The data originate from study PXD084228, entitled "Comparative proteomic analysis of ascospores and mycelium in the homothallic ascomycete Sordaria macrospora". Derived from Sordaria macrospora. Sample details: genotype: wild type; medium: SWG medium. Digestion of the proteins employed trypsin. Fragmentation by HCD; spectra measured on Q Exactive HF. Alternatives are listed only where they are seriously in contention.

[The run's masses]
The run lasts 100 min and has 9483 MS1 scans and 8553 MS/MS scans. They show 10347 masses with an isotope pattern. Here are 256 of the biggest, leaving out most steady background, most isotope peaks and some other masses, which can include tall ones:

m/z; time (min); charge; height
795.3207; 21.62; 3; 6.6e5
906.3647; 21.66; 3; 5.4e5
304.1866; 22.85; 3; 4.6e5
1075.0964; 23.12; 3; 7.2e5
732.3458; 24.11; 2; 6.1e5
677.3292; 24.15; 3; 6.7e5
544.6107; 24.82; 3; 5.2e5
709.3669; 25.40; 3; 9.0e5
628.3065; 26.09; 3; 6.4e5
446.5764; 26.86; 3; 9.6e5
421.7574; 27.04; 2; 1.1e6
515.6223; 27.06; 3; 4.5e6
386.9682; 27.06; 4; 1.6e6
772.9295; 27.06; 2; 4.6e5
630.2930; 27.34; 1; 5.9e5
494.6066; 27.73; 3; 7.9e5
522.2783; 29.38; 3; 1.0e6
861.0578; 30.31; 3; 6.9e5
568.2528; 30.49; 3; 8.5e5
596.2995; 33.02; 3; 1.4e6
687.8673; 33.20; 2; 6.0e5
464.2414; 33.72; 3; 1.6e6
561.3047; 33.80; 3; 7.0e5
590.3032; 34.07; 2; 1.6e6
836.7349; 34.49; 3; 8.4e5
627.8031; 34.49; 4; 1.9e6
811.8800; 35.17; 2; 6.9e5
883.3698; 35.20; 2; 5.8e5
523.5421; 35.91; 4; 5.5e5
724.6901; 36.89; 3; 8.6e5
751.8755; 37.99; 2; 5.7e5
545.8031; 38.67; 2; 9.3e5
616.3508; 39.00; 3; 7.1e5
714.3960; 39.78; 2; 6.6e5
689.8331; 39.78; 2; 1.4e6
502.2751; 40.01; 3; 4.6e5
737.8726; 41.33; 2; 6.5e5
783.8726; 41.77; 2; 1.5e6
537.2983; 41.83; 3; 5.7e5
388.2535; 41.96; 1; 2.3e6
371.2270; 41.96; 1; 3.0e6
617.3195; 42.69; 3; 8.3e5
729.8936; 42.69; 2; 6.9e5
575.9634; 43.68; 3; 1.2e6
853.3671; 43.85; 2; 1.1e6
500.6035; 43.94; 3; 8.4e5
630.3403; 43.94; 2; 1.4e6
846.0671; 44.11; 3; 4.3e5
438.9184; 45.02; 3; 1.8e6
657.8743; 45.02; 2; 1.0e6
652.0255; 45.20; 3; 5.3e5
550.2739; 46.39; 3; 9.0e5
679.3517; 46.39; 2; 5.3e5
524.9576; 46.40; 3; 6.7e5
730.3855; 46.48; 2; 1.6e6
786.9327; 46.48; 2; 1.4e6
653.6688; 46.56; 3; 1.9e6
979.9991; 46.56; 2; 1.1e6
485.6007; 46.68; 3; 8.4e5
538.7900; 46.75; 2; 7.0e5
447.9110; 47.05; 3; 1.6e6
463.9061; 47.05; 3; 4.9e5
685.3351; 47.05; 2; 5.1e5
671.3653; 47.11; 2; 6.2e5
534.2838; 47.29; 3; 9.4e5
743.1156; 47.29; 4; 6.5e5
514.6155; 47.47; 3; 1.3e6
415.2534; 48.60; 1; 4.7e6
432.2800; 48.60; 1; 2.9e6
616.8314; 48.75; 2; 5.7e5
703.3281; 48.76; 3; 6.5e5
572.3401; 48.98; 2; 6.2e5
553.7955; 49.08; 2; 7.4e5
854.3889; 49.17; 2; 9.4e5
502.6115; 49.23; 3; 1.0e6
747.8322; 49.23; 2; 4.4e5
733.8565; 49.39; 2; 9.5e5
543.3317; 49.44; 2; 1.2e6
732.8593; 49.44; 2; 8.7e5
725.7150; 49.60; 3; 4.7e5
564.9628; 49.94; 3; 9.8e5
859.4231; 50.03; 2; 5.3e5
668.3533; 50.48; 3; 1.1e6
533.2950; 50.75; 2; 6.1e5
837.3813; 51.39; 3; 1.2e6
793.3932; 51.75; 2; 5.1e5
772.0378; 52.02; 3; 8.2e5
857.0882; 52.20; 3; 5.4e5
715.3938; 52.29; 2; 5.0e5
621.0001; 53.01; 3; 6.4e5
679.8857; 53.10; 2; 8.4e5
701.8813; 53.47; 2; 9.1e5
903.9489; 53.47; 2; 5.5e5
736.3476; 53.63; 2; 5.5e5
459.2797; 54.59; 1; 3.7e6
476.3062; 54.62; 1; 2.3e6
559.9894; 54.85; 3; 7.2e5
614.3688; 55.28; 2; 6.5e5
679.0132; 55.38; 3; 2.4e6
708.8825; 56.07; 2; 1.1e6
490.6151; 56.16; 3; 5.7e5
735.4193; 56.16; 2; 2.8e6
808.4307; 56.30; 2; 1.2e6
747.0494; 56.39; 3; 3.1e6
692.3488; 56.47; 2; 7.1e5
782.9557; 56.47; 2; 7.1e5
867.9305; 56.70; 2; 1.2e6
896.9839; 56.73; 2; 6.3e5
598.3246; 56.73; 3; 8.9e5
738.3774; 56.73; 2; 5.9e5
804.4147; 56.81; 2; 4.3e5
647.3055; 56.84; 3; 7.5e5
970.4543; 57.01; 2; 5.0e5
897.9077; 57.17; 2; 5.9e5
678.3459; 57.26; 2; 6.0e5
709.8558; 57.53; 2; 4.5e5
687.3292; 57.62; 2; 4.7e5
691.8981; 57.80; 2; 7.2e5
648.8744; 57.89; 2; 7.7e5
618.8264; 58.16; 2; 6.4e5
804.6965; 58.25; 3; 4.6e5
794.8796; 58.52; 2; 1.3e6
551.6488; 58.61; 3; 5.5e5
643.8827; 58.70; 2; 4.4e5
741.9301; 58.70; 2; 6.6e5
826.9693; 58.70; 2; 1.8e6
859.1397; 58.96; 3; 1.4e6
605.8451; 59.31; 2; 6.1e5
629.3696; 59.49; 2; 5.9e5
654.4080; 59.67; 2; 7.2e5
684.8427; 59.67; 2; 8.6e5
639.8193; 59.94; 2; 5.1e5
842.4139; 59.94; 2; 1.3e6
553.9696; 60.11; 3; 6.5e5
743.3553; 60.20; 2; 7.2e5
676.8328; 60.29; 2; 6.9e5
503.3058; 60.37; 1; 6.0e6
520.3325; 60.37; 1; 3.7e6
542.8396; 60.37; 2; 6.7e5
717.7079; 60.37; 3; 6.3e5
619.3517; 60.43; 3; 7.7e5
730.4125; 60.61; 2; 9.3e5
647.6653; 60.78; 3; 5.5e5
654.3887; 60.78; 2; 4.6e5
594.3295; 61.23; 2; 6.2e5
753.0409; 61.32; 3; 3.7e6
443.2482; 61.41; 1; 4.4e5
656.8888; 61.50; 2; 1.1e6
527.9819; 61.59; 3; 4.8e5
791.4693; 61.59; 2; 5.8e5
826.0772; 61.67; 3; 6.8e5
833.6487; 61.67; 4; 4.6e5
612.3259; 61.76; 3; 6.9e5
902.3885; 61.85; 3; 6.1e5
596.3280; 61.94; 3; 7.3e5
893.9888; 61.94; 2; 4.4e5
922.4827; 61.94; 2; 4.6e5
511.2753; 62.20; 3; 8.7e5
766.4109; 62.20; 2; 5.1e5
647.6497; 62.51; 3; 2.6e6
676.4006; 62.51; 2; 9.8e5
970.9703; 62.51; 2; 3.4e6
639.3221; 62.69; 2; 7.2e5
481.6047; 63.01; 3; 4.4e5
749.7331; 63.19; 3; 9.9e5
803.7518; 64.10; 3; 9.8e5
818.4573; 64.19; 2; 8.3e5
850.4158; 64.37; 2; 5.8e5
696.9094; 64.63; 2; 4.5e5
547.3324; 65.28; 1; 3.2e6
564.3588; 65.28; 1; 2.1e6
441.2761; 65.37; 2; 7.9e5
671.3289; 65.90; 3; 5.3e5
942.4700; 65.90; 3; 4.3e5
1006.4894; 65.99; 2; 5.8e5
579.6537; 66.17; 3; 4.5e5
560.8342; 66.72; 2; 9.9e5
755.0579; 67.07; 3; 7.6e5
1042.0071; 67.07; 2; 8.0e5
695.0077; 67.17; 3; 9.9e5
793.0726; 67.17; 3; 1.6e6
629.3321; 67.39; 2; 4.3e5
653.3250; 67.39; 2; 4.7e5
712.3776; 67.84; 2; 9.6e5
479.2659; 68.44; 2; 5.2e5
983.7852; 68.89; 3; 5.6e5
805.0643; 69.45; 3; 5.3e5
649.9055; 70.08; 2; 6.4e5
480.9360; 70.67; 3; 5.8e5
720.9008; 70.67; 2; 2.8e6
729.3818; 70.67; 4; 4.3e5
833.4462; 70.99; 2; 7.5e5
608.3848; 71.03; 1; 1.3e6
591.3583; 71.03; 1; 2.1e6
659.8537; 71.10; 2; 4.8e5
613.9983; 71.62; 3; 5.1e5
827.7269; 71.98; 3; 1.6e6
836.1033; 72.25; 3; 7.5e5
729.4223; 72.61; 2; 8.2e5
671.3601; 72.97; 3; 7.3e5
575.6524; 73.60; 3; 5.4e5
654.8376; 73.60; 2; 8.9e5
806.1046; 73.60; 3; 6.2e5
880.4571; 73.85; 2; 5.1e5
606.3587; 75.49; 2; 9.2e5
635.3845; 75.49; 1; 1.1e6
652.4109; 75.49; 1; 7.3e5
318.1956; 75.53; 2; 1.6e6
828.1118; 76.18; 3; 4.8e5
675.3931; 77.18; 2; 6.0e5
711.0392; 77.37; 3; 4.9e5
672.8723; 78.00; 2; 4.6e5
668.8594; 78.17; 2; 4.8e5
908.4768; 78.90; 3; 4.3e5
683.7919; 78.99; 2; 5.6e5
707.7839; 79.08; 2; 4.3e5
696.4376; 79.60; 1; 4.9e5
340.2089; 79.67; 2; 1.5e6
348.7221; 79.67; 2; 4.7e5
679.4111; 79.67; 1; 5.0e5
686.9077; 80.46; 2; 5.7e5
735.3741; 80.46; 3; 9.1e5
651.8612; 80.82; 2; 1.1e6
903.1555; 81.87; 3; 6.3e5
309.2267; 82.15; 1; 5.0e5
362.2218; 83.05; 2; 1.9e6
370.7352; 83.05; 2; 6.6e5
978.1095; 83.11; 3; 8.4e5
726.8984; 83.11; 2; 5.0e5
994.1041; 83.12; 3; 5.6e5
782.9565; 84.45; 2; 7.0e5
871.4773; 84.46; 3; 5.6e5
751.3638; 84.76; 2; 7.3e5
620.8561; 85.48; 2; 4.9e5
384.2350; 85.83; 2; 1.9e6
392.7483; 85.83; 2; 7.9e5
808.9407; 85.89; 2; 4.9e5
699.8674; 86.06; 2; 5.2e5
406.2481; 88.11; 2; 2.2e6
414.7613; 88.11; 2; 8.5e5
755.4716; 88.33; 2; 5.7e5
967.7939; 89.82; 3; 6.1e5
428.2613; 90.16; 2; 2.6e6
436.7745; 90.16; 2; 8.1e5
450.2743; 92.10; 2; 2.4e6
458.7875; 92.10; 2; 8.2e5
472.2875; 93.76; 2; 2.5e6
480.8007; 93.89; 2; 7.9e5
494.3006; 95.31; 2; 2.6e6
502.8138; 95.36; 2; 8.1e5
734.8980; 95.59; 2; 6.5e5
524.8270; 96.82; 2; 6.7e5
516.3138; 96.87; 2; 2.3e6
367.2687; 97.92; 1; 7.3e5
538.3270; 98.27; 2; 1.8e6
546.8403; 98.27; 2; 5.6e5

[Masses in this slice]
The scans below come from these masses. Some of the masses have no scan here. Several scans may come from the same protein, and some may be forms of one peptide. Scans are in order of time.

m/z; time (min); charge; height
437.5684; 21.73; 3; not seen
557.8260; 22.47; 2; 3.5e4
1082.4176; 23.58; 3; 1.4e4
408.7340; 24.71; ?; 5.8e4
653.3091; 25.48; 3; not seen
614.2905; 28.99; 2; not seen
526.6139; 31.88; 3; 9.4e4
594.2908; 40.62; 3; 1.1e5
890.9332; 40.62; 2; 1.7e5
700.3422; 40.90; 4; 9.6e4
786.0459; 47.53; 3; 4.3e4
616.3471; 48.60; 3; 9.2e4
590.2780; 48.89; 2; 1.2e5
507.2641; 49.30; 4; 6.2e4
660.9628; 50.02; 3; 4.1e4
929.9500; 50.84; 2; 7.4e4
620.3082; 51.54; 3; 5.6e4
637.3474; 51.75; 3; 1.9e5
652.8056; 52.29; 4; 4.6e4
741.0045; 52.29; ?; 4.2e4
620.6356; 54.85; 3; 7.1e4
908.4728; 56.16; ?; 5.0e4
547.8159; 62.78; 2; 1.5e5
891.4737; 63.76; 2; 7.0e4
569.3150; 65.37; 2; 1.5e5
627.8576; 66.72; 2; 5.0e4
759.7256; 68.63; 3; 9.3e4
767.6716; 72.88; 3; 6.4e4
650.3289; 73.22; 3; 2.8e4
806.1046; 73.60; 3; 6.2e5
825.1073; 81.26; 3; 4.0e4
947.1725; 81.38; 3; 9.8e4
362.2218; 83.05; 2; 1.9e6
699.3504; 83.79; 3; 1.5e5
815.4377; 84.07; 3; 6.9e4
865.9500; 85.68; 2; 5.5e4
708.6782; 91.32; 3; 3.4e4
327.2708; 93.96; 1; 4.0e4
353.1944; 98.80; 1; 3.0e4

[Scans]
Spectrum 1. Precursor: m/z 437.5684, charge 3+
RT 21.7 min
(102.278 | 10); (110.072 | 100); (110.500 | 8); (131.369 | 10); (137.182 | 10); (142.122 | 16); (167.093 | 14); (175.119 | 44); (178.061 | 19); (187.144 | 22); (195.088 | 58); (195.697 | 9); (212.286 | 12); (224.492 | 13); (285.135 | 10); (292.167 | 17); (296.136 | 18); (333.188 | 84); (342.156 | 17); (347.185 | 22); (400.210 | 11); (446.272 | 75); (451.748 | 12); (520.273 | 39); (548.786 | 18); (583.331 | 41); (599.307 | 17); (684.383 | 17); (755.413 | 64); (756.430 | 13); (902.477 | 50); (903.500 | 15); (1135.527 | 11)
Peak annotations:
  175.119 y1 +R
  333.188 y3 +SA
  446.272 y4 +I
  583.331 y5 +H
  292.167 y5++
  684.383 y6 +T
  755.413 y7 +A
  902.477 y8 +F
  451.748 y8++
  520.273 y9++ +H
  347.185 y9+++
  548.786 y10++ +G
  599.307 y11++ +T
  187.144 a2
  167.093 int GH-CO
  195.088 int GH
  285.135 int HF
  296.136 int TGH
  342.156 int GHF
  110.072 immonium H
Sequences that fit:
1) LTGHFATHISAR - 99%
From: Glucose-methanol-choline oxidoreductase C-terminal domain-containing protein (SMACR_07194, A0A8S8ZTV7)

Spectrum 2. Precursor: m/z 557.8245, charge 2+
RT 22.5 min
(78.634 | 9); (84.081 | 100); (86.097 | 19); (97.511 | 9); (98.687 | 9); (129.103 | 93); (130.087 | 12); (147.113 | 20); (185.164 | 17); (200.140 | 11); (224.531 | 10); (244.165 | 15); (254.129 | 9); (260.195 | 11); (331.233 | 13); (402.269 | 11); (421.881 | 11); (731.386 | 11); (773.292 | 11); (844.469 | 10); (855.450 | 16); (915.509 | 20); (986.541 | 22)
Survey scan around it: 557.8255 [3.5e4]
Peak annotations:
  147.113 y1 +K
  260.195 y2 +L
  331.233 y3 +A
  402.269 y4 +A
  731.386 y7 +EAE
  844.469 y8 +L
  915.509 y9 +A
  986.541 y10 +A
  200.140 b2 +KA
  855.450 b9
  129.103 y1-H2O
  130.087 y1-NH3
  84.081 immonium K-NH3
  86.097 immonium L/I
Sequences that fit:
1) KAALEAEAALK - 99%
From: Hyaluronan/mRNA-binding protein domain-containing protein (SMACR_05296, A0A8S8ZNC7)

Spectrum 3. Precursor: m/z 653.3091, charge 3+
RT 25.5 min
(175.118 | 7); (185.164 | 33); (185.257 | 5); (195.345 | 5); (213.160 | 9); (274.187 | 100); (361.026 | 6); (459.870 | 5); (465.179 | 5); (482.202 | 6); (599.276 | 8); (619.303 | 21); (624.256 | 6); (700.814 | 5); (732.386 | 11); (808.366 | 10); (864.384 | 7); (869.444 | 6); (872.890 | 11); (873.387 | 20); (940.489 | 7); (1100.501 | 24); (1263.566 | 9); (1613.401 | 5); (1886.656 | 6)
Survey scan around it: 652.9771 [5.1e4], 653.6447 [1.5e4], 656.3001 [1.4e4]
Peak annotations:
  175.118 y1 +R
  274.187 y2 +V
  619.303 y5 +TED
  732.386 y6 +L
  869.444 y7 +H
  940.489 y8 +A
  1100.501 y9 +C[Carbamidomethyl]
  1263.566 y10 +Y
  700.814 y11++ +H
  808.366 y13++ +TN
  872.890 y14++ +E
  213.160 b2 +IV
  864.384 y14-NH3++
  185.164 a2
  873.387 y14++ M+1
Sequences that fit:
1) IVETNHYC[Carbamidomethyl]AHLTEDVR selected as M+1 - 90%
2) IVETN[Deamidated]HYC[Carbamidomethyl]AHLTEDVR - 5%
From: DUF1264-domain-containing protein (SMACR_07746, A0A8S8ZQW5)

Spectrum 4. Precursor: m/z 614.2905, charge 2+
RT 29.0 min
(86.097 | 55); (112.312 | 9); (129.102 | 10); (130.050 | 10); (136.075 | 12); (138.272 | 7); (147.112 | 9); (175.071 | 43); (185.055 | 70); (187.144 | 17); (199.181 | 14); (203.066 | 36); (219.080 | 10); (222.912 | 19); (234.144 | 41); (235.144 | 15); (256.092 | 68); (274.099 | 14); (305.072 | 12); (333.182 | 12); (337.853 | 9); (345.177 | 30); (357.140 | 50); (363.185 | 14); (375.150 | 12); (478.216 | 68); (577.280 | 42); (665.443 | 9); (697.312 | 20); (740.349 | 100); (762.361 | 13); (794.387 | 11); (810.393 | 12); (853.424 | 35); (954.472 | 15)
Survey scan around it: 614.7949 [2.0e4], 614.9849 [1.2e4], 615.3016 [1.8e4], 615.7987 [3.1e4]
Peak annotations:
  147.112 y1 +K
  234.144 y2 +S
  363.185 y3 +E
  478.216 y4 +D
  577.280 y5 +V
  740.349 y6 +Y
  853.424 y7 +L
  954.472 y8 +T
  203.066 b2 +DS
  274.099 b3 +A
  375.150 b4 +T
  129.102 y1-H2O
  345.177 y3-H2O
  185.055 b2-H2O
  256.092 b3-H2O
  357.140 b4-H2O
  175.071 a2
  86.097 immonium L/I
  136.075 immonium Y
Sequences that fit:
1) DSATLYVDESK - 99%
From: Probable Xaa-Pro aminopeptidase P (SMACR_08089, A0A8S8ZKU6)

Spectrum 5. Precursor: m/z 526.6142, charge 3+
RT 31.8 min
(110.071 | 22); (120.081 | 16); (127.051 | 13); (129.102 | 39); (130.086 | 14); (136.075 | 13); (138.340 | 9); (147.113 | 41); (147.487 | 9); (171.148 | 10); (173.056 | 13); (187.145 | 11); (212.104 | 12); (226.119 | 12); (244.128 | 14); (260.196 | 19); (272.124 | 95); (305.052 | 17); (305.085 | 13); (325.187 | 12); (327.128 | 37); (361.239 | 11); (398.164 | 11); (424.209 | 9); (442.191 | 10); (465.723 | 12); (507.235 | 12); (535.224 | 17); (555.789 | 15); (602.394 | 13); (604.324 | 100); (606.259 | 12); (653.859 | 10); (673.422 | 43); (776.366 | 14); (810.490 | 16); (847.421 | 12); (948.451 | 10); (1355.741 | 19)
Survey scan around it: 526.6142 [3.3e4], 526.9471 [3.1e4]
Peak annotations:
  147.113 y1 +K
  260.196 y2 +L
  361.239 y3 +T
  602.394 y6 +AVA
  673.422 y7 +A
  810.490 y8 +H
  604.324 y12++
  653.859 y13++ +V
  173.056 b2 +GD
  272.124 b3 +V
  129.102 y1-H2O
  130.086 y1-NH3
  244.128 a3
  212.104 int PN
  327.128 int PND
  398.164 int PNDA
  535.224 int PNDAH
  606.259 int PNDAHA
  110.071 immonium H
Sequences that fit:
1) GDVVPNDAHAAVATLK - 99%
From: Tubulin alpha chain (SMACR_08161, A0A8S8ZBB6)

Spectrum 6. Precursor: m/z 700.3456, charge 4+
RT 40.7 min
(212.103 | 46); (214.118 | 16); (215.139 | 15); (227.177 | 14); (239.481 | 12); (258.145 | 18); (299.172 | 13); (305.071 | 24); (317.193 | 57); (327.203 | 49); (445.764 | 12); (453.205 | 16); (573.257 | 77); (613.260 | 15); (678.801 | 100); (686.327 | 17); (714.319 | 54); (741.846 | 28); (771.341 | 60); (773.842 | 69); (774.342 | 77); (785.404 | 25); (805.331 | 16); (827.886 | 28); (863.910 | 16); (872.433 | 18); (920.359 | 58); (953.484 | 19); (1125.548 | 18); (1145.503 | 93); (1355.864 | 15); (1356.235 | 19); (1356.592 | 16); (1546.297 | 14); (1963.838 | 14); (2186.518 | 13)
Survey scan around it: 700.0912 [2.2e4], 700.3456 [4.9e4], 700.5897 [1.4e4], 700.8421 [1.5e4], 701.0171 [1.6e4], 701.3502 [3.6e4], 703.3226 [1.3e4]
Peak annotations:
  317.193 y3 +AAR
  805.331 y7
  920.359 y8 +D
  1145.503 y10 +PK
  573.257 y10++
  1356.592 y12 +PN
  678.801 y12++
  714.319 y13++ +A
  771.341 y14++ +N
  827.886 y15++ +L
  258.145 b3 +SGL
  686.327 b6 +QYH
  785.404 b7 +V
  872.433 b8 +S
  953.484 b9-H2O
  1125.548 b11-H2O
  212.103 int PN
  299.172 int GLQ
Sequences that fit:
1) SGLQYHVSVTALNAPNPKDDEEDAAR selected as M+1 - 90%
From: Glucose-methanol-choline oxidoreductase C-terminal domain-containing protein (SMACR_07194, A0A8S8ZTV7)

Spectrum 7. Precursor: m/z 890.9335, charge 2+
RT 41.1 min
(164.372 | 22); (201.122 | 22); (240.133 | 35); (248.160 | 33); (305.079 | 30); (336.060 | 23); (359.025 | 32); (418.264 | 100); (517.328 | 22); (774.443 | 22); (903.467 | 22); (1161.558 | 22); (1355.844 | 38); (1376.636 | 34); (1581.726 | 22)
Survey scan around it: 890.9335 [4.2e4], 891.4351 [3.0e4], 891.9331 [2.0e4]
Peak annotations:
  248.160 y2 +TK
  418.264 y4 +GL
  517.328 y5 +V
  774.443 y7 +EQ
  903.467 y8 +E
  1161.558 y10 +EE
  1376.636 y12 +TN
  201.122 b2 +VT
  240.133 b3-H2O
Sequences that fit:
1) VTGFTNEEEEQVGLTK - 99%
From: D-lactate dehydratase (SMACR_04729, A0A8S8ZJI7)

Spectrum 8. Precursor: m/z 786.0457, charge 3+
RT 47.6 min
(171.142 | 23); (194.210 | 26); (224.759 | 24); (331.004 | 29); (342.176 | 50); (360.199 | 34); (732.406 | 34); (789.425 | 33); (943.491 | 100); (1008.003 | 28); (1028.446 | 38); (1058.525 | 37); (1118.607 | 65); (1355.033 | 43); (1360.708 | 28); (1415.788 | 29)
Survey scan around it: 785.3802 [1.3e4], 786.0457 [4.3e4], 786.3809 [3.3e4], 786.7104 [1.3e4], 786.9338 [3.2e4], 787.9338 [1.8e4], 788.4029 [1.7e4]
Peak annotations:
  360.199 y3 +GQR
  732.406 y7
  789.425 y8 +G
  943.491 y10 +GP
  1058.525 y11 +D
Sequences that fit:
1) ATEEALQDEPTIDGPGGTTIGQR - 60%
From: DNA damage-inducible protein 1 (SMACR_01698, A0A8S8ZYK0), if the peptide is right

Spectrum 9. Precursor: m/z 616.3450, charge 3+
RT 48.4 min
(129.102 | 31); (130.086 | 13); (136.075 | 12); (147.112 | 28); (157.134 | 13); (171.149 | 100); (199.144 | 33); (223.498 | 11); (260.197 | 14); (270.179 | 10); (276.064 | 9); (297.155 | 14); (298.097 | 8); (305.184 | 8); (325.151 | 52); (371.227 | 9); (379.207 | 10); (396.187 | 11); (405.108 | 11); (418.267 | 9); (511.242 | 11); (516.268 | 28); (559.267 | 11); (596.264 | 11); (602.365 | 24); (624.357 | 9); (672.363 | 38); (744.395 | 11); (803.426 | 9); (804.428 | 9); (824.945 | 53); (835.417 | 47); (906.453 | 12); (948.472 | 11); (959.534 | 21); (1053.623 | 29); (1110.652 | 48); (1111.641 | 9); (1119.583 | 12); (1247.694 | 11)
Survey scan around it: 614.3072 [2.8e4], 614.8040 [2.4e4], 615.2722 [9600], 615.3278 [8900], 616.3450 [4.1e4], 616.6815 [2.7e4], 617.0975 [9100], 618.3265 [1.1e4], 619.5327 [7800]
Peak annotations:
  147.112 y1 +K
  260.197 y2 +L
  1053.623 y10
  1110.652 y11 +G
  1247.694 y12 +H
  624.357 y12++
  824.945 y16++
  199.144 b2 +VV
  270.179 b3 +A
  129.102 y1-H2O
  130.086 y1-NH3
  371.227 y3-H2O
  171.149 a2
  297.155 int GPAA
  298.097 int C[Carbamidomethyl]H
Sequences that fit:
1) VVAAVC[Carbamidomethyl]HGPAALVNVELK - 90%
From: D-lactate dehydratase (SMACR_04729, A0A8S8ZJI7)

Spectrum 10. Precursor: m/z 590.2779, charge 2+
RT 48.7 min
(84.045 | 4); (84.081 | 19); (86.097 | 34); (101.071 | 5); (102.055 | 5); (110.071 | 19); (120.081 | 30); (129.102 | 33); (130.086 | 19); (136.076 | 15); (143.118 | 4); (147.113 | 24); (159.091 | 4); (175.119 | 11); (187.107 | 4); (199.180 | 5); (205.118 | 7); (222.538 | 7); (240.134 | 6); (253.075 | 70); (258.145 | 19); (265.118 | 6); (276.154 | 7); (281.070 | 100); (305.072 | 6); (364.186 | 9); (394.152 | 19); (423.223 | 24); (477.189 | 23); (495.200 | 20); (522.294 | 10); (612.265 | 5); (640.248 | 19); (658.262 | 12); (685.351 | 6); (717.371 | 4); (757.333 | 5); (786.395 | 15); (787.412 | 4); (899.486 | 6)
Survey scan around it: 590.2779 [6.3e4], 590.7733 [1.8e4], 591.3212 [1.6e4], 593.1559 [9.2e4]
Peak annotations:
  147.113 y1 +K
  276.154 y2 +E
  423.223 y3 +F
  522.294 y4 +V
  685.351 y5 +Y
  786.395 y6 +T
  899.486 y7 +L
  281.070 b2 +C[Pyro-carbamidomethyl]H
  394.152 b3 +L
  495.200 b4 +T
  658.262 b5 +Y
  757.333 b6 +V
  129.102 y1-H2O
  130.086 y1-NH3
  258.145 y2-H2O
  477.189 b4-H2O
  640.248 b5-H2O
  253.075 a2
  265.118 int TY
  364.186 int TYV
  84.045 immonium E-H2O
  84.081 immonium K-NH3
  86.097 immonium L/I
  102.055 immonium E
  110.071 immonium H
  120.081 immonium F
  136.076 immonium Y
Sequences that fit:
1) C[Pyro-carbamidomethyl]HLTYVFEK - 75%
From: Ubiquitin-like domain-containing protein (SMACR_06073, A0A8S8ZHF3), if the peptide is right

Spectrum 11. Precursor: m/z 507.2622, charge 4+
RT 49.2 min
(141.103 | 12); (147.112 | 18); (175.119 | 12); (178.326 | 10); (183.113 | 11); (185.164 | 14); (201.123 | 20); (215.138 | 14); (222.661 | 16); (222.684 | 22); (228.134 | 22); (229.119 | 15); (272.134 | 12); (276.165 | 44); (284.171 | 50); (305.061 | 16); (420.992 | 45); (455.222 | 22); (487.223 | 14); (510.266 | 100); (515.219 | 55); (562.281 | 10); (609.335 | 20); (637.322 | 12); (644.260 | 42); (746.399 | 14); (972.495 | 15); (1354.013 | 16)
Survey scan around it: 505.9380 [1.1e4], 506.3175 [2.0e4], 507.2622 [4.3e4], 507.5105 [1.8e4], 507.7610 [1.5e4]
Peak annotations:
  147.112 y1 +K
  284.171 y2 +H
  510.266 y4 +PE
  609.335 y5 +V
  272.134 b2 +DR
  515.219 b4 +NE
  644.260 b5 +E
  487.223 a4
  215.138 int TL
Sequences that fit:
1) DRNEEPTLVSYIVPEHK - 90%
From: Alpha-aminoadipate reductase (SMACR_01210, A0A8S8ZNX2)

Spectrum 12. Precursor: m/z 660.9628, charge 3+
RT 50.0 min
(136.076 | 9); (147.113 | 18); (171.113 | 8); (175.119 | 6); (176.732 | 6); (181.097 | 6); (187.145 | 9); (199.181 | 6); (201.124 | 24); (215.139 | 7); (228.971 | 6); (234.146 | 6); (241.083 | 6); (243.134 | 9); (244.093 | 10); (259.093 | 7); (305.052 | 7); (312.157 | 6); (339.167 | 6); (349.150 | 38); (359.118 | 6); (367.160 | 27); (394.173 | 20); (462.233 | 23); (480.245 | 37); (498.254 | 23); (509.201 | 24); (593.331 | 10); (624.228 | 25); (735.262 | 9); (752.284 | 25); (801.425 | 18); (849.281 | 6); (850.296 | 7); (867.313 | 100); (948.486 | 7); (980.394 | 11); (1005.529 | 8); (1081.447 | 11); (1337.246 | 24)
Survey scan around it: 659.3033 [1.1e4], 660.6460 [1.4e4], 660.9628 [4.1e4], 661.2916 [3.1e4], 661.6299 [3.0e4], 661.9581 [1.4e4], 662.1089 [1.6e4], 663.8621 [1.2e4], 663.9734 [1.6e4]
Peak annotations:
  147.113 y1 +K
  234.146 y2 +S
  394.173 y3 +C[Carbamidomethyl]
  509.201 y4 +D
  624.228 y5 +D
  752.284 y6 +Q
  867.313 y7 +D
  980.394 y8 +I
  1081.447 y9 +T
  498.254 b5
  735.262 y6-NH3
  850.296 y7-NH3
  367.160 b4-H2O
  480.245 b5-H2O
  593.331 b6-H2O
  187.145 int TL-CO
  215.139 int TL
  243.134 int IE
  244.093 int DQ
  359.118 int DQD
Sequences that fit:
1) EGPTLIEC[Carbamidomethyl]TIDQDDC[Carbamidomethyl]SK - 90%
From: Pyruvate decarboxylase (SMACR_03633, A0A8S9A2M8)

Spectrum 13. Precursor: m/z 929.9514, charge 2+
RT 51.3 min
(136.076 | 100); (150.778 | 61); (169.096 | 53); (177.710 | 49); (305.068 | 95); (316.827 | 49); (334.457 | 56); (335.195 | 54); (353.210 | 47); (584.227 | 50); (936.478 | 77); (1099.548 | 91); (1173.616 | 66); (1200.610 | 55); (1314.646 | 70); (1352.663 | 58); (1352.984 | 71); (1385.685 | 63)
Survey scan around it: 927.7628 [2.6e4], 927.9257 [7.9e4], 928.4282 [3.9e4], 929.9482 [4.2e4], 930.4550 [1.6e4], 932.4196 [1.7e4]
Peak annotations:
  936.478 y8
  1099.548 y9 +Y
  1200.610 y10 +T
  1314.646 y11 +N
  1385.685 y12 +A
  136.076 immonium Y
Sequences that fit:
1) PGFTAANTYYTLNNGVR - 90%
From: NADP-dependent oxidoreductase domain-containing protein (SMACR_05610, A0A8S8ZPD0)

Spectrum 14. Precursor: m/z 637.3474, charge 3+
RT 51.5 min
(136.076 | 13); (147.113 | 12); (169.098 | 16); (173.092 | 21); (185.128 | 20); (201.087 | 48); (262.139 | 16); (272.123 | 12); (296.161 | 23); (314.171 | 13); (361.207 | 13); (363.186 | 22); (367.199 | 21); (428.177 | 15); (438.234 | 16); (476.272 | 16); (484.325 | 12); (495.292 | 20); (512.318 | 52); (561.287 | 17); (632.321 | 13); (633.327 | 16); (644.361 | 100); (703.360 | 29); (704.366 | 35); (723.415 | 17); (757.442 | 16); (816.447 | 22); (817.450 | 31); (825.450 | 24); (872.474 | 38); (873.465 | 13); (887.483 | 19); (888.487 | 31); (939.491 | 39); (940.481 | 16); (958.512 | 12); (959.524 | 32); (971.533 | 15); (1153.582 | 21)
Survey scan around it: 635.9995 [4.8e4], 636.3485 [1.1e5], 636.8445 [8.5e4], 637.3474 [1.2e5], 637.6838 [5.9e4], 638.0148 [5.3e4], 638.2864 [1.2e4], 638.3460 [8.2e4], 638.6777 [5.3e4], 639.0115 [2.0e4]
Peak annotations:
  147.113 y1 +K
  363.186 y3 +SE
  476.272 y4 +L
  644.361 y6 +PA
  757.442 y7 +L
  872.474 y8 +D
  971.533 y9 +V
  512.318 b5
  723.415 b7 +PN
  939.491 b9 +TD
  1153.582 b11 +VD
  173.092 y3-H2O++
  314.171 y6-NH3++
  169.098 b2-NH3
  495.292 b5-NH3
  873.465 b17-H2O++
  484.325 a5
  185.128 int AL
  428.177 int PNTD
Sequences that fit:
1) KGVNLPNTDVDLPALSEK - 99%
From: Pyruvate kinase (SMACR_04927, A0A8S8ZME6)
Apparently also in the isolation window: EALAALAAAEVDK/2 at m/z 636.34, with b2 201.087, y2 262.139, y3 361.207, y5 561.287, y6 632.321, y7 703.360, y8 816.447, y9 887.483

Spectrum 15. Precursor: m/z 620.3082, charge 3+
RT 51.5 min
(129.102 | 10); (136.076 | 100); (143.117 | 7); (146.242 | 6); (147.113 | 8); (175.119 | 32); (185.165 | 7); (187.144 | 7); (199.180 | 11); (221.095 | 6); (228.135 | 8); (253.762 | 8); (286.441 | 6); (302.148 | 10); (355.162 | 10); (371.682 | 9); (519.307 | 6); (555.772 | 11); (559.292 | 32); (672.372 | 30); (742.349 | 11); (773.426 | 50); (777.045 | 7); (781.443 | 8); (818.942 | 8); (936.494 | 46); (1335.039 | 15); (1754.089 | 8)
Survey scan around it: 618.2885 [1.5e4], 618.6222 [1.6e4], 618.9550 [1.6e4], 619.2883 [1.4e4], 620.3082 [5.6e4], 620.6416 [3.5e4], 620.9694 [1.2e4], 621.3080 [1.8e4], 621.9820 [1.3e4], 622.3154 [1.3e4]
Peak annotations:
  175.119 y1 +R
  559.292 y5
  672.372 y6 +L
  773.426 y7 +T
  936.494 y8 +Y
  302.148 b3 +PGF
  742.349 b8-H2O
  228.135 int LN
  136.076 immonium Y
Sequences that fit:
1) PGFTAANTYYTLNNGVR - 90%
From: NADP-dependent oxidoreductase domain-containing protein (SMACR_05610, A0A8S8ZPD0)

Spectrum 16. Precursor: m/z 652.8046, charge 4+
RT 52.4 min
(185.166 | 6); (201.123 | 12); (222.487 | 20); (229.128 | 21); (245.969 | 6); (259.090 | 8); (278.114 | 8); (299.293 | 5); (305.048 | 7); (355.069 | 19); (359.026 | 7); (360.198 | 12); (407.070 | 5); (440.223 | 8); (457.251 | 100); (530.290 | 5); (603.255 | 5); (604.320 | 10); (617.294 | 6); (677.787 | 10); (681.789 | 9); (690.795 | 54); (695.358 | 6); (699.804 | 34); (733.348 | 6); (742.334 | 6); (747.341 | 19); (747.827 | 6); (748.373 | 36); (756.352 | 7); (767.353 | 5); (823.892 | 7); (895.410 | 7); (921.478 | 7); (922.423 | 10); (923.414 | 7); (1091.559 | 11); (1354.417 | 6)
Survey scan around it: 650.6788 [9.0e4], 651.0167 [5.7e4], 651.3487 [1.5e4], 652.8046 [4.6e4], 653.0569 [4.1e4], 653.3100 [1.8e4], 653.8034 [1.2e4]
Peak annotations:
  360.198 y3 +ANR
  457.251 y4 +P
  229.128 y4++
  604.320 y5 +F
  748.373 y7 +GS
  259.090 b2 +EE
  922.423 b7
  699.804 b11++
  756.352 b12++ +I
  440.223 y4-NH3
  690.795 b11-H2O++
  747.341 b12-H2O++
  278.114 int YN
Sequences that fit:
1) EELEHFHPDYTIYNAGSFPANR selected as M+1 - 85%
From: Phosphoenolpyruvate carboxykinase (ATP) (SMACR_00695, A0A8S8ZZC0)

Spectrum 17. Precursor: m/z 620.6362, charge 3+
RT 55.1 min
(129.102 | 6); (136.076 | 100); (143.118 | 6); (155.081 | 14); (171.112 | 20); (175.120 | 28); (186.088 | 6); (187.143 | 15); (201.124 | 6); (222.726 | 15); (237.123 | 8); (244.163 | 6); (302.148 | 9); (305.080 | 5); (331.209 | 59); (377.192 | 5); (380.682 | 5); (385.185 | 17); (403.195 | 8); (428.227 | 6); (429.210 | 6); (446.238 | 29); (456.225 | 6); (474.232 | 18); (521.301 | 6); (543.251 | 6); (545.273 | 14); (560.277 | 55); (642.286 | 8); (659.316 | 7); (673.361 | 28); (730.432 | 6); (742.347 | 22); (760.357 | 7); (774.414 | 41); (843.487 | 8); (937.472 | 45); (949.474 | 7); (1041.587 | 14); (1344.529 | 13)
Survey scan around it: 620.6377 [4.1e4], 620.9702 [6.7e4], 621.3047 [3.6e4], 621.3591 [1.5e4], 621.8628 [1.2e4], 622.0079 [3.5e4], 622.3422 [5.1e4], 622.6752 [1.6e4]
Against scan 15, this peptide measures about 0.98 Da heavier. Shared peaks include scan 15's b3 and y1. Moved by the same mass: scan 15's y5 to 560.277, y6 to 673.361, y7 to 774.414, y8 to 937.472.
Peak annotations:
  175.120 y1 +R
  331.209 y3 +GV
  446.238 y4 +N[Deamidated]
  560.277 y5 +N
  673.361 y6 +L
  774.414 y7 +T
  937.472 y8 +Y
  155.081 b2 +PG
  302.148 b3 +F
  403.195 b4 +T
  474.232 b5 +A
  545.273 b6 +A
  659.316 b7 +N
  760.357 b8 +T
  428.227 y4-H2O
  429.210 y4-NH3
  543.251 y5-NH3
  385.185 b4-H2O
  456.225 b5-H2O
  642.286 b7-NH3
  742.347 b8-H2O
  186.088 int AN
  136.076 immonium Y
Sequences that fit:
1) PGFTAANTYYTLNN[Deamidated]GVR - 99%
From: NADP-dependent oxidoreductase domain-containing protein (SMACR_05610, A0A8S8ZPD0)

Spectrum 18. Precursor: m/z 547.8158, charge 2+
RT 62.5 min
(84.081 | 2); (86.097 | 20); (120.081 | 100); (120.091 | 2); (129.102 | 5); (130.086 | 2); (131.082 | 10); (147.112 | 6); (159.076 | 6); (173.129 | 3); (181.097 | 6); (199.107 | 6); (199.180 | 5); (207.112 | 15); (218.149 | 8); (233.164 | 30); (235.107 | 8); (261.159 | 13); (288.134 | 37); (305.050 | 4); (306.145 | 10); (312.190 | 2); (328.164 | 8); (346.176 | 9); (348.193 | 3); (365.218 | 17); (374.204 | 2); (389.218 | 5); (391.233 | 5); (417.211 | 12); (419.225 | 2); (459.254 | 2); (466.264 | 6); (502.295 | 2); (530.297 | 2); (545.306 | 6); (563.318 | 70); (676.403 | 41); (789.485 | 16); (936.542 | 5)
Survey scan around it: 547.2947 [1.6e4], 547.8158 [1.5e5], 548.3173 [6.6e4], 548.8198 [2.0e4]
Peak annotations:
  147.112 y1 +K
  218.149 y2 +A
  365.218 y3 +F
  466.264 y4 +T
  563.318 y5 +P
  676.403 y6 +L
  789.485 y7 +I
  159.076 b2 +AS
  306.145 b3 +F
  419.225 b4 +I
  129.102 y1-H2O
  130.086 y1-NH3
  348.193 y3-NH3
  545.306 y5-H2O
  288.134 b3-H2O
  131.082 a2
  391.233 a4
  181.097 int PT-H2O
  199.107 int PT
  207.112 int SF-CO
  233.164 int FI-CO
  235.107 int SF
  261.159 int FI
  312.190 int LPT
  328.164 int PTF-H2O
  346.176 int PTF
  417.211 int PTFA
  84.081 immonium K-NH3
  86.097 immonium L/I
  120.081 immonium F
Sequences that fit:
1) ASFILPTFAK - 99%
From: PABS domain-containing protein (SMACR_06606, A0A8S8ZQ55)

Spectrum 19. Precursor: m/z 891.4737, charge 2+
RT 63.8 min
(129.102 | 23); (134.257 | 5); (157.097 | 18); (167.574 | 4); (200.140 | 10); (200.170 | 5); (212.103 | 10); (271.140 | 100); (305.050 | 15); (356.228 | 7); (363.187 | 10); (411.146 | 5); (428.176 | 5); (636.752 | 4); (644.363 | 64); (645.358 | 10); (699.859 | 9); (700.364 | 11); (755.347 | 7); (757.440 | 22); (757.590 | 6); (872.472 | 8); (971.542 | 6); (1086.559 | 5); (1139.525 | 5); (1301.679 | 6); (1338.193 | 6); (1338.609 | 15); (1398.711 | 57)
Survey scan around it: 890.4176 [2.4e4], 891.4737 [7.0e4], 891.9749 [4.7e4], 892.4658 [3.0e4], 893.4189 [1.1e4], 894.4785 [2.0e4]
Compared with scan 14, this peptide measures about 128.09 Da lighter. Recurring here: that scan's y3, y6, y7, y8 and y9.
Peak annotations:
  363.187 y3 +SEK
  644.363 y6 +PAL
  757.440 y7 +L
  872.472 y8 +D
  971.542 y9 +V
  1086.559 y10 +D
  1398.711 y13 +PNT
  699.859 y13++
  157.097 b2 +GV
  271.140 b3 +N
  129.102 a2
  212.103 int PN
  428.176 int PNTD
  700.364 y13++ M+1
Sequences that fit:
1) GVNLPNTDVDLPALSEK - 90%
From: Pyruvate kinase (SMACR_04927, A0A8S8ZME6)

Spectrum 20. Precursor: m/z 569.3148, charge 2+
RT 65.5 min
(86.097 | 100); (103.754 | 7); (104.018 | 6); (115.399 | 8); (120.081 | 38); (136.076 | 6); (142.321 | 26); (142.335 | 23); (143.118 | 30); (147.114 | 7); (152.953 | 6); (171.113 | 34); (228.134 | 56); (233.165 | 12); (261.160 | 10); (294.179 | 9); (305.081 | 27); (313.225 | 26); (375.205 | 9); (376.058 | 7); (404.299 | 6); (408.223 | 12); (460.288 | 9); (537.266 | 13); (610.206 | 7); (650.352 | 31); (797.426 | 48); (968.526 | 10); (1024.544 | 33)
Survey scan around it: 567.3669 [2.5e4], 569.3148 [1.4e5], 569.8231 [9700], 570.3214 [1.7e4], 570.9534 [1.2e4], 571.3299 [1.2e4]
Peak annotations:
  147.114 y1 +K
  294.179 y2 +F
  408.223 y3 +N
  537.266 y4 +E
  650.352 y5 +L
  797.426 y6 +F
  1024.544 y9 +GGL
  171.113 b2 +LG
  228.134 b3 +G
  143.118 a2
  233.165 int LF-CO
  261.160 int LF
  375.205 int GGLF
  86.097 immonium L/I
  120.081 immonium F
Sequences that fit:
1) LGGLFLENFK - 99%
From: Phosphoenolpyruvate carboxykinase (ATP) (SMACR_00695, A0A8S8ZZC0)

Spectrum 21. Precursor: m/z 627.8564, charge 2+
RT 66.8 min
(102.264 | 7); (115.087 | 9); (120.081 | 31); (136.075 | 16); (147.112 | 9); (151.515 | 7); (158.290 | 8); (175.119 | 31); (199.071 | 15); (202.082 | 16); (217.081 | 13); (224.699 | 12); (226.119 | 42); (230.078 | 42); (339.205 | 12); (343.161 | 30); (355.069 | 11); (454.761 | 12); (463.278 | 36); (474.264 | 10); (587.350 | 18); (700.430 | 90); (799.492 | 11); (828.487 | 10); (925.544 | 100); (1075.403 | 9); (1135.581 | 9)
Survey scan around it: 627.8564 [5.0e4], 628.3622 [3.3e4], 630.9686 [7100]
Peak annotations:
  175.119 y1 +R
  474.264 y4 +ALD
  587.350 y5 +L
  700.430 y6 +L
  828.487 y7 +Q
  925.544 y8 +P
  463.278 y8++
  217.081 b2 +ES
  454.761 y8-NH3++
  199.071 b2-H2O
  226.119 int PQ
Sequences that fit:
1) ESIPQLLALDR - 99%
From: glutamate-5-semialdehyde dehydrogenase (SMACR_08386, A0A8S8ZL34)

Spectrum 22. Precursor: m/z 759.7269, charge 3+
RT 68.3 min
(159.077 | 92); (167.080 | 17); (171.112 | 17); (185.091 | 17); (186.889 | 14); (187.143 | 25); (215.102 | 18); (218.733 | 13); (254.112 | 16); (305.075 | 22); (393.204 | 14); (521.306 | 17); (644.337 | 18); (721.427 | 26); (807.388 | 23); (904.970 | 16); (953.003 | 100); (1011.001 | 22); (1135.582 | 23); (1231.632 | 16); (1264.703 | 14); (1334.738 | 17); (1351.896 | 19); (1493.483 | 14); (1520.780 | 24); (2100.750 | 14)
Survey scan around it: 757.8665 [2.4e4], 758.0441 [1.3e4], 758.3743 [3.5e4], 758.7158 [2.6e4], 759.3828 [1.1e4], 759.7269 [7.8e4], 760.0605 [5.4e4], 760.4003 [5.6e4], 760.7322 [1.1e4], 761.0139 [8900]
Peak annotations:
  521.306 y4
  721.427 y6 +SI
  1135.582 y10
  1334.738 y12 +AK
  1520.780 y14 +DA
  953.003 y18++
  159.077 b2 +SA
  167.080 int PS-H2O
  171.112 int AV
  185.091 int PS
  215.102 int VD
Sequences that fit:
1) SAVDPSSIDAAKDDAISINFLK - 90%
From: D-lactate dehydratase (SMACR_04729, A0A8S8ZJI7)

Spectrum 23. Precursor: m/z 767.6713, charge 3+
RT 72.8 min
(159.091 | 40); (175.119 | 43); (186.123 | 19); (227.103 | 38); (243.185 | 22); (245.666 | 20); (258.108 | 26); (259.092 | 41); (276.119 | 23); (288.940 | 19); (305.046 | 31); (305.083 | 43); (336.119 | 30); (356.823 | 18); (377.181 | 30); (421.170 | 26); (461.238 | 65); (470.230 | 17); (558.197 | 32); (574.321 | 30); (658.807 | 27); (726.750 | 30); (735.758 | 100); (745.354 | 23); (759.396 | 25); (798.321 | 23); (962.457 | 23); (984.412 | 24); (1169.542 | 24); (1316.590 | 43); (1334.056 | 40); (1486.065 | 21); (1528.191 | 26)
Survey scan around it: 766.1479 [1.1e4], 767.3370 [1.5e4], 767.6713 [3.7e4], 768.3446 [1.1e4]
Peak annotations:
  276.119 y2 +QE
  461.238 y4 +GK
  574.321 y5 +L
  759.396 y7 +GQ
  1316.590 y12
  658.807 y12++
  421.170 b4
  798.321 b7 +YDV
  984.412 b8 +W
  258.108 y2-H2O
  259.092 y2-NH3
  336.119 int GYD
  159.091 immonium W
Sequences that fit:
1) DTFGYDVWPEESDGQLGKQE selected as M+1 - 90%
From: NADP-dependent oxidoreductase domain-containing protein (SMACR_05610, A0A8S8ZPD0)

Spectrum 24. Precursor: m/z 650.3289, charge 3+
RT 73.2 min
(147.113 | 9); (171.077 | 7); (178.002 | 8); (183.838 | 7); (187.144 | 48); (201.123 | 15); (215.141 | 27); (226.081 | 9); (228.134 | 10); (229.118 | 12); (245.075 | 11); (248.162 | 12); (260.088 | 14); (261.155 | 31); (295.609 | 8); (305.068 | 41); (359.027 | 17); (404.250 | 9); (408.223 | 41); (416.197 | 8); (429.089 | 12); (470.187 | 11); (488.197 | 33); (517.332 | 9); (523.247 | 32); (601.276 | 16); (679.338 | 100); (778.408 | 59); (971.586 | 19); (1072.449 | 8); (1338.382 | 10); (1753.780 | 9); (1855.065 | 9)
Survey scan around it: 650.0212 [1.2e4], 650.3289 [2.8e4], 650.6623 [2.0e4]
Peak annotations:
  147.113 y1 +K
  261.155 y3 +GG
  408.223 y4 +F
  523.247 y5 +D
  679.338 y7 +GV
  778.408 y8 +V
  260.088 b3 +SGD
  488.197 b5 +ID
  601.276 b6 +I
  470.187 b5-H2O
  201.123 int DI-CO
  228.134 int VQ
  229.118 int DI
  245.075 int DE
Sequences that fit:
1) SGDIDIVQDEVVGVDFGGK - 90%
From: Rieske domain-containing protein (SMACR_09295, A0A8S9A1D5)

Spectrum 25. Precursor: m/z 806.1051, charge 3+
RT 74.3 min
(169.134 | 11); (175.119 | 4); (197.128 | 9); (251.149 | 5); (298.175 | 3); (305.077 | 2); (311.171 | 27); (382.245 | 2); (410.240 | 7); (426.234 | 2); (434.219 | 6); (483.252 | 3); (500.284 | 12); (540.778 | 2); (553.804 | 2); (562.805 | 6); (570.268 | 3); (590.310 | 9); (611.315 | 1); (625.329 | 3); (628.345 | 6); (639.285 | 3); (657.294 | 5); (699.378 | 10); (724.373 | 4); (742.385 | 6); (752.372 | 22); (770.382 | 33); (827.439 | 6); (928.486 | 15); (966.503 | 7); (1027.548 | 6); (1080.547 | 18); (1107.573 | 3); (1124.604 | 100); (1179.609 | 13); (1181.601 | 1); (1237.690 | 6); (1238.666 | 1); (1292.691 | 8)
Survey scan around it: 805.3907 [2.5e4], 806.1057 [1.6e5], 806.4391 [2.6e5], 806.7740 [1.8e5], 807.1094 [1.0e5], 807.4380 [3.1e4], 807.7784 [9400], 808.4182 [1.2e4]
Peak annotations:
  175.119 y1 +R
  500.284 y4 +PVE
  628.345 y5 +Q
  699.378 y6 +A
  827.439 y7 +Q
  928.486 y8 +T
  1027.548 y9 +V
  1124.604 y10 +P
  562.805 y10++
  1237.690 y11 +I
  251.149 b2 +HL
  570.268 b5 +GFD
  657.294 b6 +S
  770.382 b7 +I
  434.219 b8++ +P
  966.503 b9 +V
  1080.547 b10 +N
  540.778 b10++
  1179.609 b11 +V
  590.310 b11++
  1292.691 b12 +I
  483.252 y4-NH3
  611.315 y5-NH3
  1107.573 y10-NH3
  553.804 y10-H2O++
  639.285 b6-H2O
  752.372 b7-H2O
  742.385 a7
  169.134 int PV-CO
  197.128 int PV
  298.175 int SIP
  311.171 int PVN
  410.240 int PVNV
  426.234 int PVTQ
  625.329 int PVTQAQ
Sequences that fit:
1) HLGFDSIPVNVIPVTQAQPVER - 99%
From: 40S ribosomal protein S17 (SMACR_07374, A0A8S8ZJZ2)

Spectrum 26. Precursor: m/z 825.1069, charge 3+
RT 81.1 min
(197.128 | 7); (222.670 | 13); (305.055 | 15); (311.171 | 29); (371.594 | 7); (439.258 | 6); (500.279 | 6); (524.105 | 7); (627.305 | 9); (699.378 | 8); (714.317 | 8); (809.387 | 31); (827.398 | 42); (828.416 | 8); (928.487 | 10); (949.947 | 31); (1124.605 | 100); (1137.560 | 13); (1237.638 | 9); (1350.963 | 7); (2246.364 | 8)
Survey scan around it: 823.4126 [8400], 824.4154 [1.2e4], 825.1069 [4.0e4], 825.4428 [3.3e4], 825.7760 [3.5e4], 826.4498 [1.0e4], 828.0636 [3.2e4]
Peak annotations:
  500.279 y4
  699.378 y6 +AQ
  928.487 y8 +TQ
  1124.605 y10 +PV
  714.317 b6
  827.398 b7 +I
  1137.560 b10 +PVN
  809.387 b7-H2O
  197.128 int PV
  311.171 int PVN
Sequences that fit:
1) H[Carbamidomethyl]LGFDSIPVNVIPVTQAQPVER - 15%
2) [Carbamidomethyl]-HLGFDSIPVNVIPVTQAQPVER - 15%
3) HLGFD[Carbamidomethyl]SIPVNVIPVTQAQPVER - 5%
From: 40S ribosomal protein S17 (SMACR_07374, A0A8S8ZJZ2), if the peptide is right

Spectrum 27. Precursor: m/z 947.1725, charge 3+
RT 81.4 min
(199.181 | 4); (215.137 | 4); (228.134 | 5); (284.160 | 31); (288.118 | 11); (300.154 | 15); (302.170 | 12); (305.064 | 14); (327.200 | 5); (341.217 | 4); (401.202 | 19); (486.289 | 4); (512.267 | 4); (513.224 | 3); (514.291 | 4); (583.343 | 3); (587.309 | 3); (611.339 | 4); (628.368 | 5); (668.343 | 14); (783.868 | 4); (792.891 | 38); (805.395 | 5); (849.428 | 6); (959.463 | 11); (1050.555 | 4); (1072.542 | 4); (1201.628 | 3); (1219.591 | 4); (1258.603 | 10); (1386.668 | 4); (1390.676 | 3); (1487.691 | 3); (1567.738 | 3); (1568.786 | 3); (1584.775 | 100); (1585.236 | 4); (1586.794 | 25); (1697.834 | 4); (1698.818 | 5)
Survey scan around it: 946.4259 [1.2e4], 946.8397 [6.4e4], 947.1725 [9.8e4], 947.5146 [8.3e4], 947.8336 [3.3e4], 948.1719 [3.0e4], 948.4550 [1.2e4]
Peak annotations:
  668.343 y5
  959.463 y7 +YQ
  1072.542 y8 +I
  1258.603 y10 +GE
  1386.668 y11 +Q
  1487.691 y12 +T
  1584.775 y13 +P
  792.891 y13++
  1697.834 y14 +I
  849.428 y14++
  302.170 b3 +STL
  628.368 b6 +INV
  1567.738 y13-NH3
  783.868 y13-H2O++
  284.160 b3-H2O
  512.267 b5-NH3
  611.339 b6-NH3
  215.137 int TL
  228.134 int IN
  288.118 int TGE
  300.154 int GEL
  327.200 int INV
  341.217 int LIN
  401.202 int LTGE
  513.224 int PTQGE
Sequences that fit:
1) STLINVLTGELIPTQGEIYQHENIR selected as M+1 - 90%
From: Elongation factor 3 (SMACR_03040, A0A8S8ZNZ7)

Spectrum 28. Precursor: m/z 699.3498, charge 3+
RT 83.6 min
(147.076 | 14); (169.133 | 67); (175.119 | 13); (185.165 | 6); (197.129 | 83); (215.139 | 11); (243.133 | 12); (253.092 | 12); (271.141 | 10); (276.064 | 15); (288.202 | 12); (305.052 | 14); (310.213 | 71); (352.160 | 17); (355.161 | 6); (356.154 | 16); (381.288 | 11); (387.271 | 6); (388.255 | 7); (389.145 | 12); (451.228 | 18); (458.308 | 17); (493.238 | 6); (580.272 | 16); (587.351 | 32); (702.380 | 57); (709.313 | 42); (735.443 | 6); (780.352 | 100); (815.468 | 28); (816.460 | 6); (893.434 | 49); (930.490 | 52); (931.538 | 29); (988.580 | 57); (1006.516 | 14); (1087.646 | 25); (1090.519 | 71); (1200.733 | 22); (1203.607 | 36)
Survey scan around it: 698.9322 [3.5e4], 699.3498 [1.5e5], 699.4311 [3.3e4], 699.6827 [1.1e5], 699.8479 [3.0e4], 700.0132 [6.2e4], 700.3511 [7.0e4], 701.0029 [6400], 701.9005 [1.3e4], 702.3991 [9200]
Peak annotations:
  175.119 y1 +R
  288.202 y2 +I
  387.271 y3 +V
  458.308 y4 +A
  587.351 y5 +E
  702.380 y6 +D
  815.468 y7 +I
  930.490 y8 +D
  1090.519 y9 +C[Carbamidomethyl]
  1203.607 y10 +L
  253.092 b2 +HD
  352.160 b3 +V
  451.228 b4 +V
  580.272 b5 +E
  709.313 b6 +E
  355.161 b6++
  780.352 b7 +A
  893.434 b8 +I
  1006.516 b9 +L
  276.064 int C[Carbamidomethyl]D
Sequences that fit:
1) HDVVEEAILC[Carbamidomethyl]DIDEAVIR - 99%
From: PABS domain-containing protein (SMACR_06606, A0A8S8ZQ55)

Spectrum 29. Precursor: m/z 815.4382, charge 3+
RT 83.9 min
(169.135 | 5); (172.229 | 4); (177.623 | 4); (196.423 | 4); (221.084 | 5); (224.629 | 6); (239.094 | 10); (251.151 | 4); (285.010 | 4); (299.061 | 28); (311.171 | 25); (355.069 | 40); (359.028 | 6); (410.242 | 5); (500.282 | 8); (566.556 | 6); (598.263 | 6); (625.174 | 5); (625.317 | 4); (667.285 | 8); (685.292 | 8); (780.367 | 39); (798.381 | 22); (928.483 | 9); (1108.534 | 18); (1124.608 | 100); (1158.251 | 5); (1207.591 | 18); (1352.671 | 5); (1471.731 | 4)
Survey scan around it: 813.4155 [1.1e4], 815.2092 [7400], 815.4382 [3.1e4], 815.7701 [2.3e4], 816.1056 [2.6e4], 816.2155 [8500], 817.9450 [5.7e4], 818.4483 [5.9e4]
Peak annotations:
  500.282 y4
  928.483 y8
  1124.608 y10 +PV
  598.263 b5
  685.292 b6 +S
  798.381 b7 +I
  1108.534 b10 +PVN
  1207.591 b11 +V
  667.285 b6-H2O
  780.367 b7-H2O
  251.151 a2
  311.171 int PVN
  410.242 int PVNV
Sequences that fit:
1) [Formyl]-HLGFDSIPVNVIPVTQAQPVER - 25%
From: 40S ribosomal protein S17 (SMACR_07374, A0A8S8ZJZ2), if the peptide is right

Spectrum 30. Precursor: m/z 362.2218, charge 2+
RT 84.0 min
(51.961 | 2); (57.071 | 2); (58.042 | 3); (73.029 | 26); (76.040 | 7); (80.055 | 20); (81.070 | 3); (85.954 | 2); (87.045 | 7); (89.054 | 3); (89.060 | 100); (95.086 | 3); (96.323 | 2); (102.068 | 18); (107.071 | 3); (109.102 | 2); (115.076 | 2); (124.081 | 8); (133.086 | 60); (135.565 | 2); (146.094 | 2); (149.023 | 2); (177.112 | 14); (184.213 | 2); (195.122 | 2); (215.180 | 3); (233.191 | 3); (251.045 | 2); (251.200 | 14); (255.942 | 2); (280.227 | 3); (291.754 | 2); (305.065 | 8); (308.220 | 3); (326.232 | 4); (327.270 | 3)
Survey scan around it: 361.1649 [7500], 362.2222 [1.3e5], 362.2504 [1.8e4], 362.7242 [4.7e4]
Peak annotations: none made
Sequences that fit: no reliable match

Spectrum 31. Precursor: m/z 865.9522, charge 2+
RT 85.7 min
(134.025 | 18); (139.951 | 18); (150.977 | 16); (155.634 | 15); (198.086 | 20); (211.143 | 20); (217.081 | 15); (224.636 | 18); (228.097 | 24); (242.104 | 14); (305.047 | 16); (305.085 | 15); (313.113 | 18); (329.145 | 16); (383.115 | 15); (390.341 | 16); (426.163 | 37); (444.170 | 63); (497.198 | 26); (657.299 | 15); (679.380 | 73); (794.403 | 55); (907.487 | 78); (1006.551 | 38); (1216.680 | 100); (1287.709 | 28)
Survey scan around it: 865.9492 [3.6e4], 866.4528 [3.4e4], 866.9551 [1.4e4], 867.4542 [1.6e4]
Peak annotations:
  679.380 y7
  794.403 y8 +D
  907.487 y9 +L
  1006.551 y10 +V
  1216.680 y12 +PI
  1287.709 y13 +A
  228.097 b2 +[Acetyl]-AN
  329.145 b3 +T
  444.170 b4 +D
  426.163 b4-H2O
  497.198 b5-H2O
  211.143 int PI
  217.081 int TD
Sequences that fit:
1) [Acetyl]-ANTDAPIVLDGGTGFLK - 99%
From: Actin-related protein 2 (SMACR_06923, A0A8S8ZVW7)

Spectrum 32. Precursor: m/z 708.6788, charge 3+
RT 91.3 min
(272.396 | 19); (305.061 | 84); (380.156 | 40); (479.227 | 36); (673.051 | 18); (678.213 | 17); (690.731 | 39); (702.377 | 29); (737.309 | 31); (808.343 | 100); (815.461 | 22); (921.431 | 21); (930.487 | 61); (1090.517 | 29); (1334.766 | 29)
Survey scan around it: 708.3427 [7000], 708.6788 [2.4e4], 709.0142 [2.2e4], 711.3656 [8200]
Against scan 28, this peptide measures about 27.99 Da heavier. Recurring here: that scan's y6, y7, y8 and y9. Shifted by that mass: scan 28's b3 to 380.156, b4 to 479.227, b6 to 737.309, b7 to 808.343, b8 to 921.431.
Peak annotations:
  702.377 y6
  815.461 y7 +I
  930.487 y8 +D
  1090.517 y9 +C[Carbamidomethyl]
  380.156 b3 +[Formyl]-HDV
  479.227 b4 +V
  737.309 b6 +EE
  808.343 b7 +A
  921.431 b8 +I
Sequences that fit:
1) [Formyl]-HDVVEEAILC[Carbamidomethyl]DIDEAVIR - 85%
From: PABS domain-containing protein (SMACR_06606, A0A8S8ZQ55)

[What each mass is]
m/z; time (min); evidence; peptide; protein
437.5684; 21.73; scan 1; LTGHFATHISAR; Glucose-methanol-choline oxidoreductase C-terminal domain-containing protein (A0A8S8ZTV7)
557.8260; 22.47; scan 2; KAALEAEAALK; Hyaluronan/mRNA-binding protein domain-containing protein (A0A8S8ZNC7)
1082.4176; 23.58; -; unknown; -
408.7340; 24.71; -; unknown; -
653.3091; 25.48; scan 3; IVETNHYC[Carbamidomethyl]AHLTEDVR selected as M+1; DUF1264-domain-containing protein (A0A8S8ZQW5)
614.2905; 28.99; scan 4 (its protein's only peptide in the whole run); DSATLYVDESK; Probable Xaa-Pro aminopeptidase P (A0A8S8ZKU6) (rests on one peptide)
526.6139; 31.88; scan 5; GDVVPNDAHAAVATLK; Tubulin alpha chain (A0A8S8ZBB6)
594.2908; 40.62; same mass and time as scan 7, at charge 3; VTGFTNEEEEQVGLTK; D-lactate dehydratase (A0A8S8ZJI7)
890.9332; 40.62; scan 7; VTGFTNEEEEQVGLTK; D-lactate dehydratase (A0A8S8ZJI7)
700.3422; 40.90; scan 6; SGLQYHVSVTALNAPNPKDDEEDAAR selected as M+1; Glucose-methanol-choline oxidoreductase C-terminal domain-containing protein (A0A8S8ZTV7)
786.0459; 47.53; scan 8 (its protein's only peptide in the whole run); ATEEALQDEPTIDGPGGTTIGQR (uncertain); DNA damage-inducible protein 1 (A0A8S8ZYK0), if the peptide is right (rests on one peptide)
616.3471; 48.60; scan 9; VVAAVC[Carbamidomethyl]HGPAALVNVELK; D-lactate dehydratase (A0A8S8ZJI7)
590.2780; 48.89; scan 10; C[Pyro-carbamidomethyl]HLTYVFEK (uncertain); Ubiquitin-like domain-containing protein (A0A8S8ZHF3), if the peptide is right
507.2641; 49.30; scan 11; DRNEEPTLVSYIVPEHK; Alpha-aminoadipate reductase (A0A8S8ZNX2)
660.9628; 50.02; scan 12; EGPTLIEC[Carbamidomethyl]TIDQDDC[Carbamidomethyl]SK; Pyruvate decarboxylase (A0A8S9A2M8)
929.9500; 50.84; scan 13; PGFTAANTYYTLNNGVR; NADP-dependent oxidoreductase domain-containing protein (A0A8S8ZPD0)
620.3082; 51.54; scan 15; PGFTAANTYYTLNNGVR; NADP-dependent oxidoreductase domain-containing protein (A0A8S8ZPD0)
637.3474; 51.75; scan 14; KGVNLPNTDVDLPALSEK; Pyruvate kinase (A0A8S8ZME6)
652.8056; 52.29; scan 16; EELEHFHPDYTIYNAGSFPANR selected as M+1; Phosphoenolpyruvate carboxykinase (ATP) (A0A8S8ZZC0)
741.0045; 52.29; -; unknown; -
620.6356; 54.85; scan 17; PGFTAANTYYTLNN[Deamidated]GVR; NADP-dependent oxidoreductase domain-containing protein (A0A8S8ZPD0)
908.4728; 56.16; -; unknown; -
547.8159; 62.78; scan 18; ASFILPTFAK; PABS domain-containing protein (A0A8S8ZQ55)
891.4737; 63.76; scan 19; GVNLPNTDVDLPALSEK; Pyruvate kinase (A0A8S8ZME6)
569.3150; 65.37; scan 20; LGGLFLENFK; Phosphoenolpyruvate carboxykinase (ATP) (A0A8S8ZZC0)
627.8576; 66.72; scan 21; ESIPQLLALDR; glutamate-5-semialdehyde dehydrogenase (A0A8S8ZL34)
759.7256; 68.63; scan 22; SAVDPSSIDAAKDDAISINFLK; D-lactate dehydratase (A0A8S8ZJI7)
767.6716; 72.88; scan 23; DTFGYDVWPEESDGQLGKQE selected as M+1; NADP-dependent oxidoreductase domain-containing protein (A0A8S8ZPD0)
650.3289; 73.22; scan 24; SGDIDIVQDEVVGVDFGGK; Rieske domain-containing protein (A0A8S9A1D5)
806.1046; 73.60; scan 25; HLGFDSIPVNVIPVTQAQPVER; 40S ribosomal protein S17 (A0A8S8ZJZ2)
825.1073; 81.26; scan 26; H[Carbamidomethyl]LGFDSIPVNVIPVTQAQPVER (only a guess); 40S ribosomal protein S17 (A0A8S8ZJZ2), if the peptide is right
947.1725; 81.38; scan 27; STLINVLTGELIPTQGEIYQHENIR selected as M+1; Elongation factor 3 (A0A8S8ZNZ7)
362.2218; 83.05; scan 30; probably an ethoxylated polymer, one of a series 44.026 Da apart in neutral mass; -
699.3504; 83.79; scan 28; HDVVEEAILC[Carbamidomethyl]DIDEAVIR; PABS domain-containing protein (A0A8S8ZQ55)
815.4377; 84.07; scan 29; [Formyl]-HLGFDSIPVNVIPVTQAQPVER (only a guess); 40S ribosomal protein S17 (A0A8S8ZJZ2), if the peptide is right
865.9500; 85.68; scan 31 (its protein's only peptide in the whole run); [Acetyl]-ANTDAPIVLDGGTGFLK; Actin-related protein 2 (A0A8S8ZVW7) (rests on one peptide)
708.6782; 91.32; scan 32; [Formyl]-HDVVEEAILC[Carbamidomethyl]DIDEAVIR; PABS domain-containing protein (A0A8S8ZQ55)
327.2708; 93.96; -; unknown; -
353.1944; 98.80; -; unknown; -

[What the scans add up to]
- Scans 1 and 6: 2 peptides of Glucose-methanol-choline oxidoreductase C-terminal domain-containing protein (SMACR_07194, A0A8S8ZTV7). These scans cover residues 351-362 and 391-416 of its 605 residues.
- Scans 7, 9 and 22: 3 peptides of D-lactate dehydratase (SMACR_04729, A0A8S8ZJI7). These scans cover residues 54-75, 136-153 and 164-179 of its 242 residues.
- Scans 13, 15, 17 and 23: 2 peptides of NADP-dependent oxidoreductase domain-containing protein (SMACR_05610, A0A8S8ZPD0). These scans cover residues 2-18 and 312-331 of its 331 residues.
- Scans 14 and 19: 2 peptides of Pyruvate kinase (SMACR_04927, A0A8S8ZME6). These scans cover residues 190-207 of its 527 residues.
- Scans 16 and 20: 2 peptides of Phosphoenolpyruvate carboxykinase (ATP) (SMACR_00695, A0A8S8ZZC0). These scans cover residues 196-217 and 558-567 of its 584 residues.
- Scans 18, 28 and 32: 2 peptides of PABS domain-containing protein (SMACR_06606, A0A8S8ZQ55). These scans cover residues 107-124 and 278-287 of its 291 residues.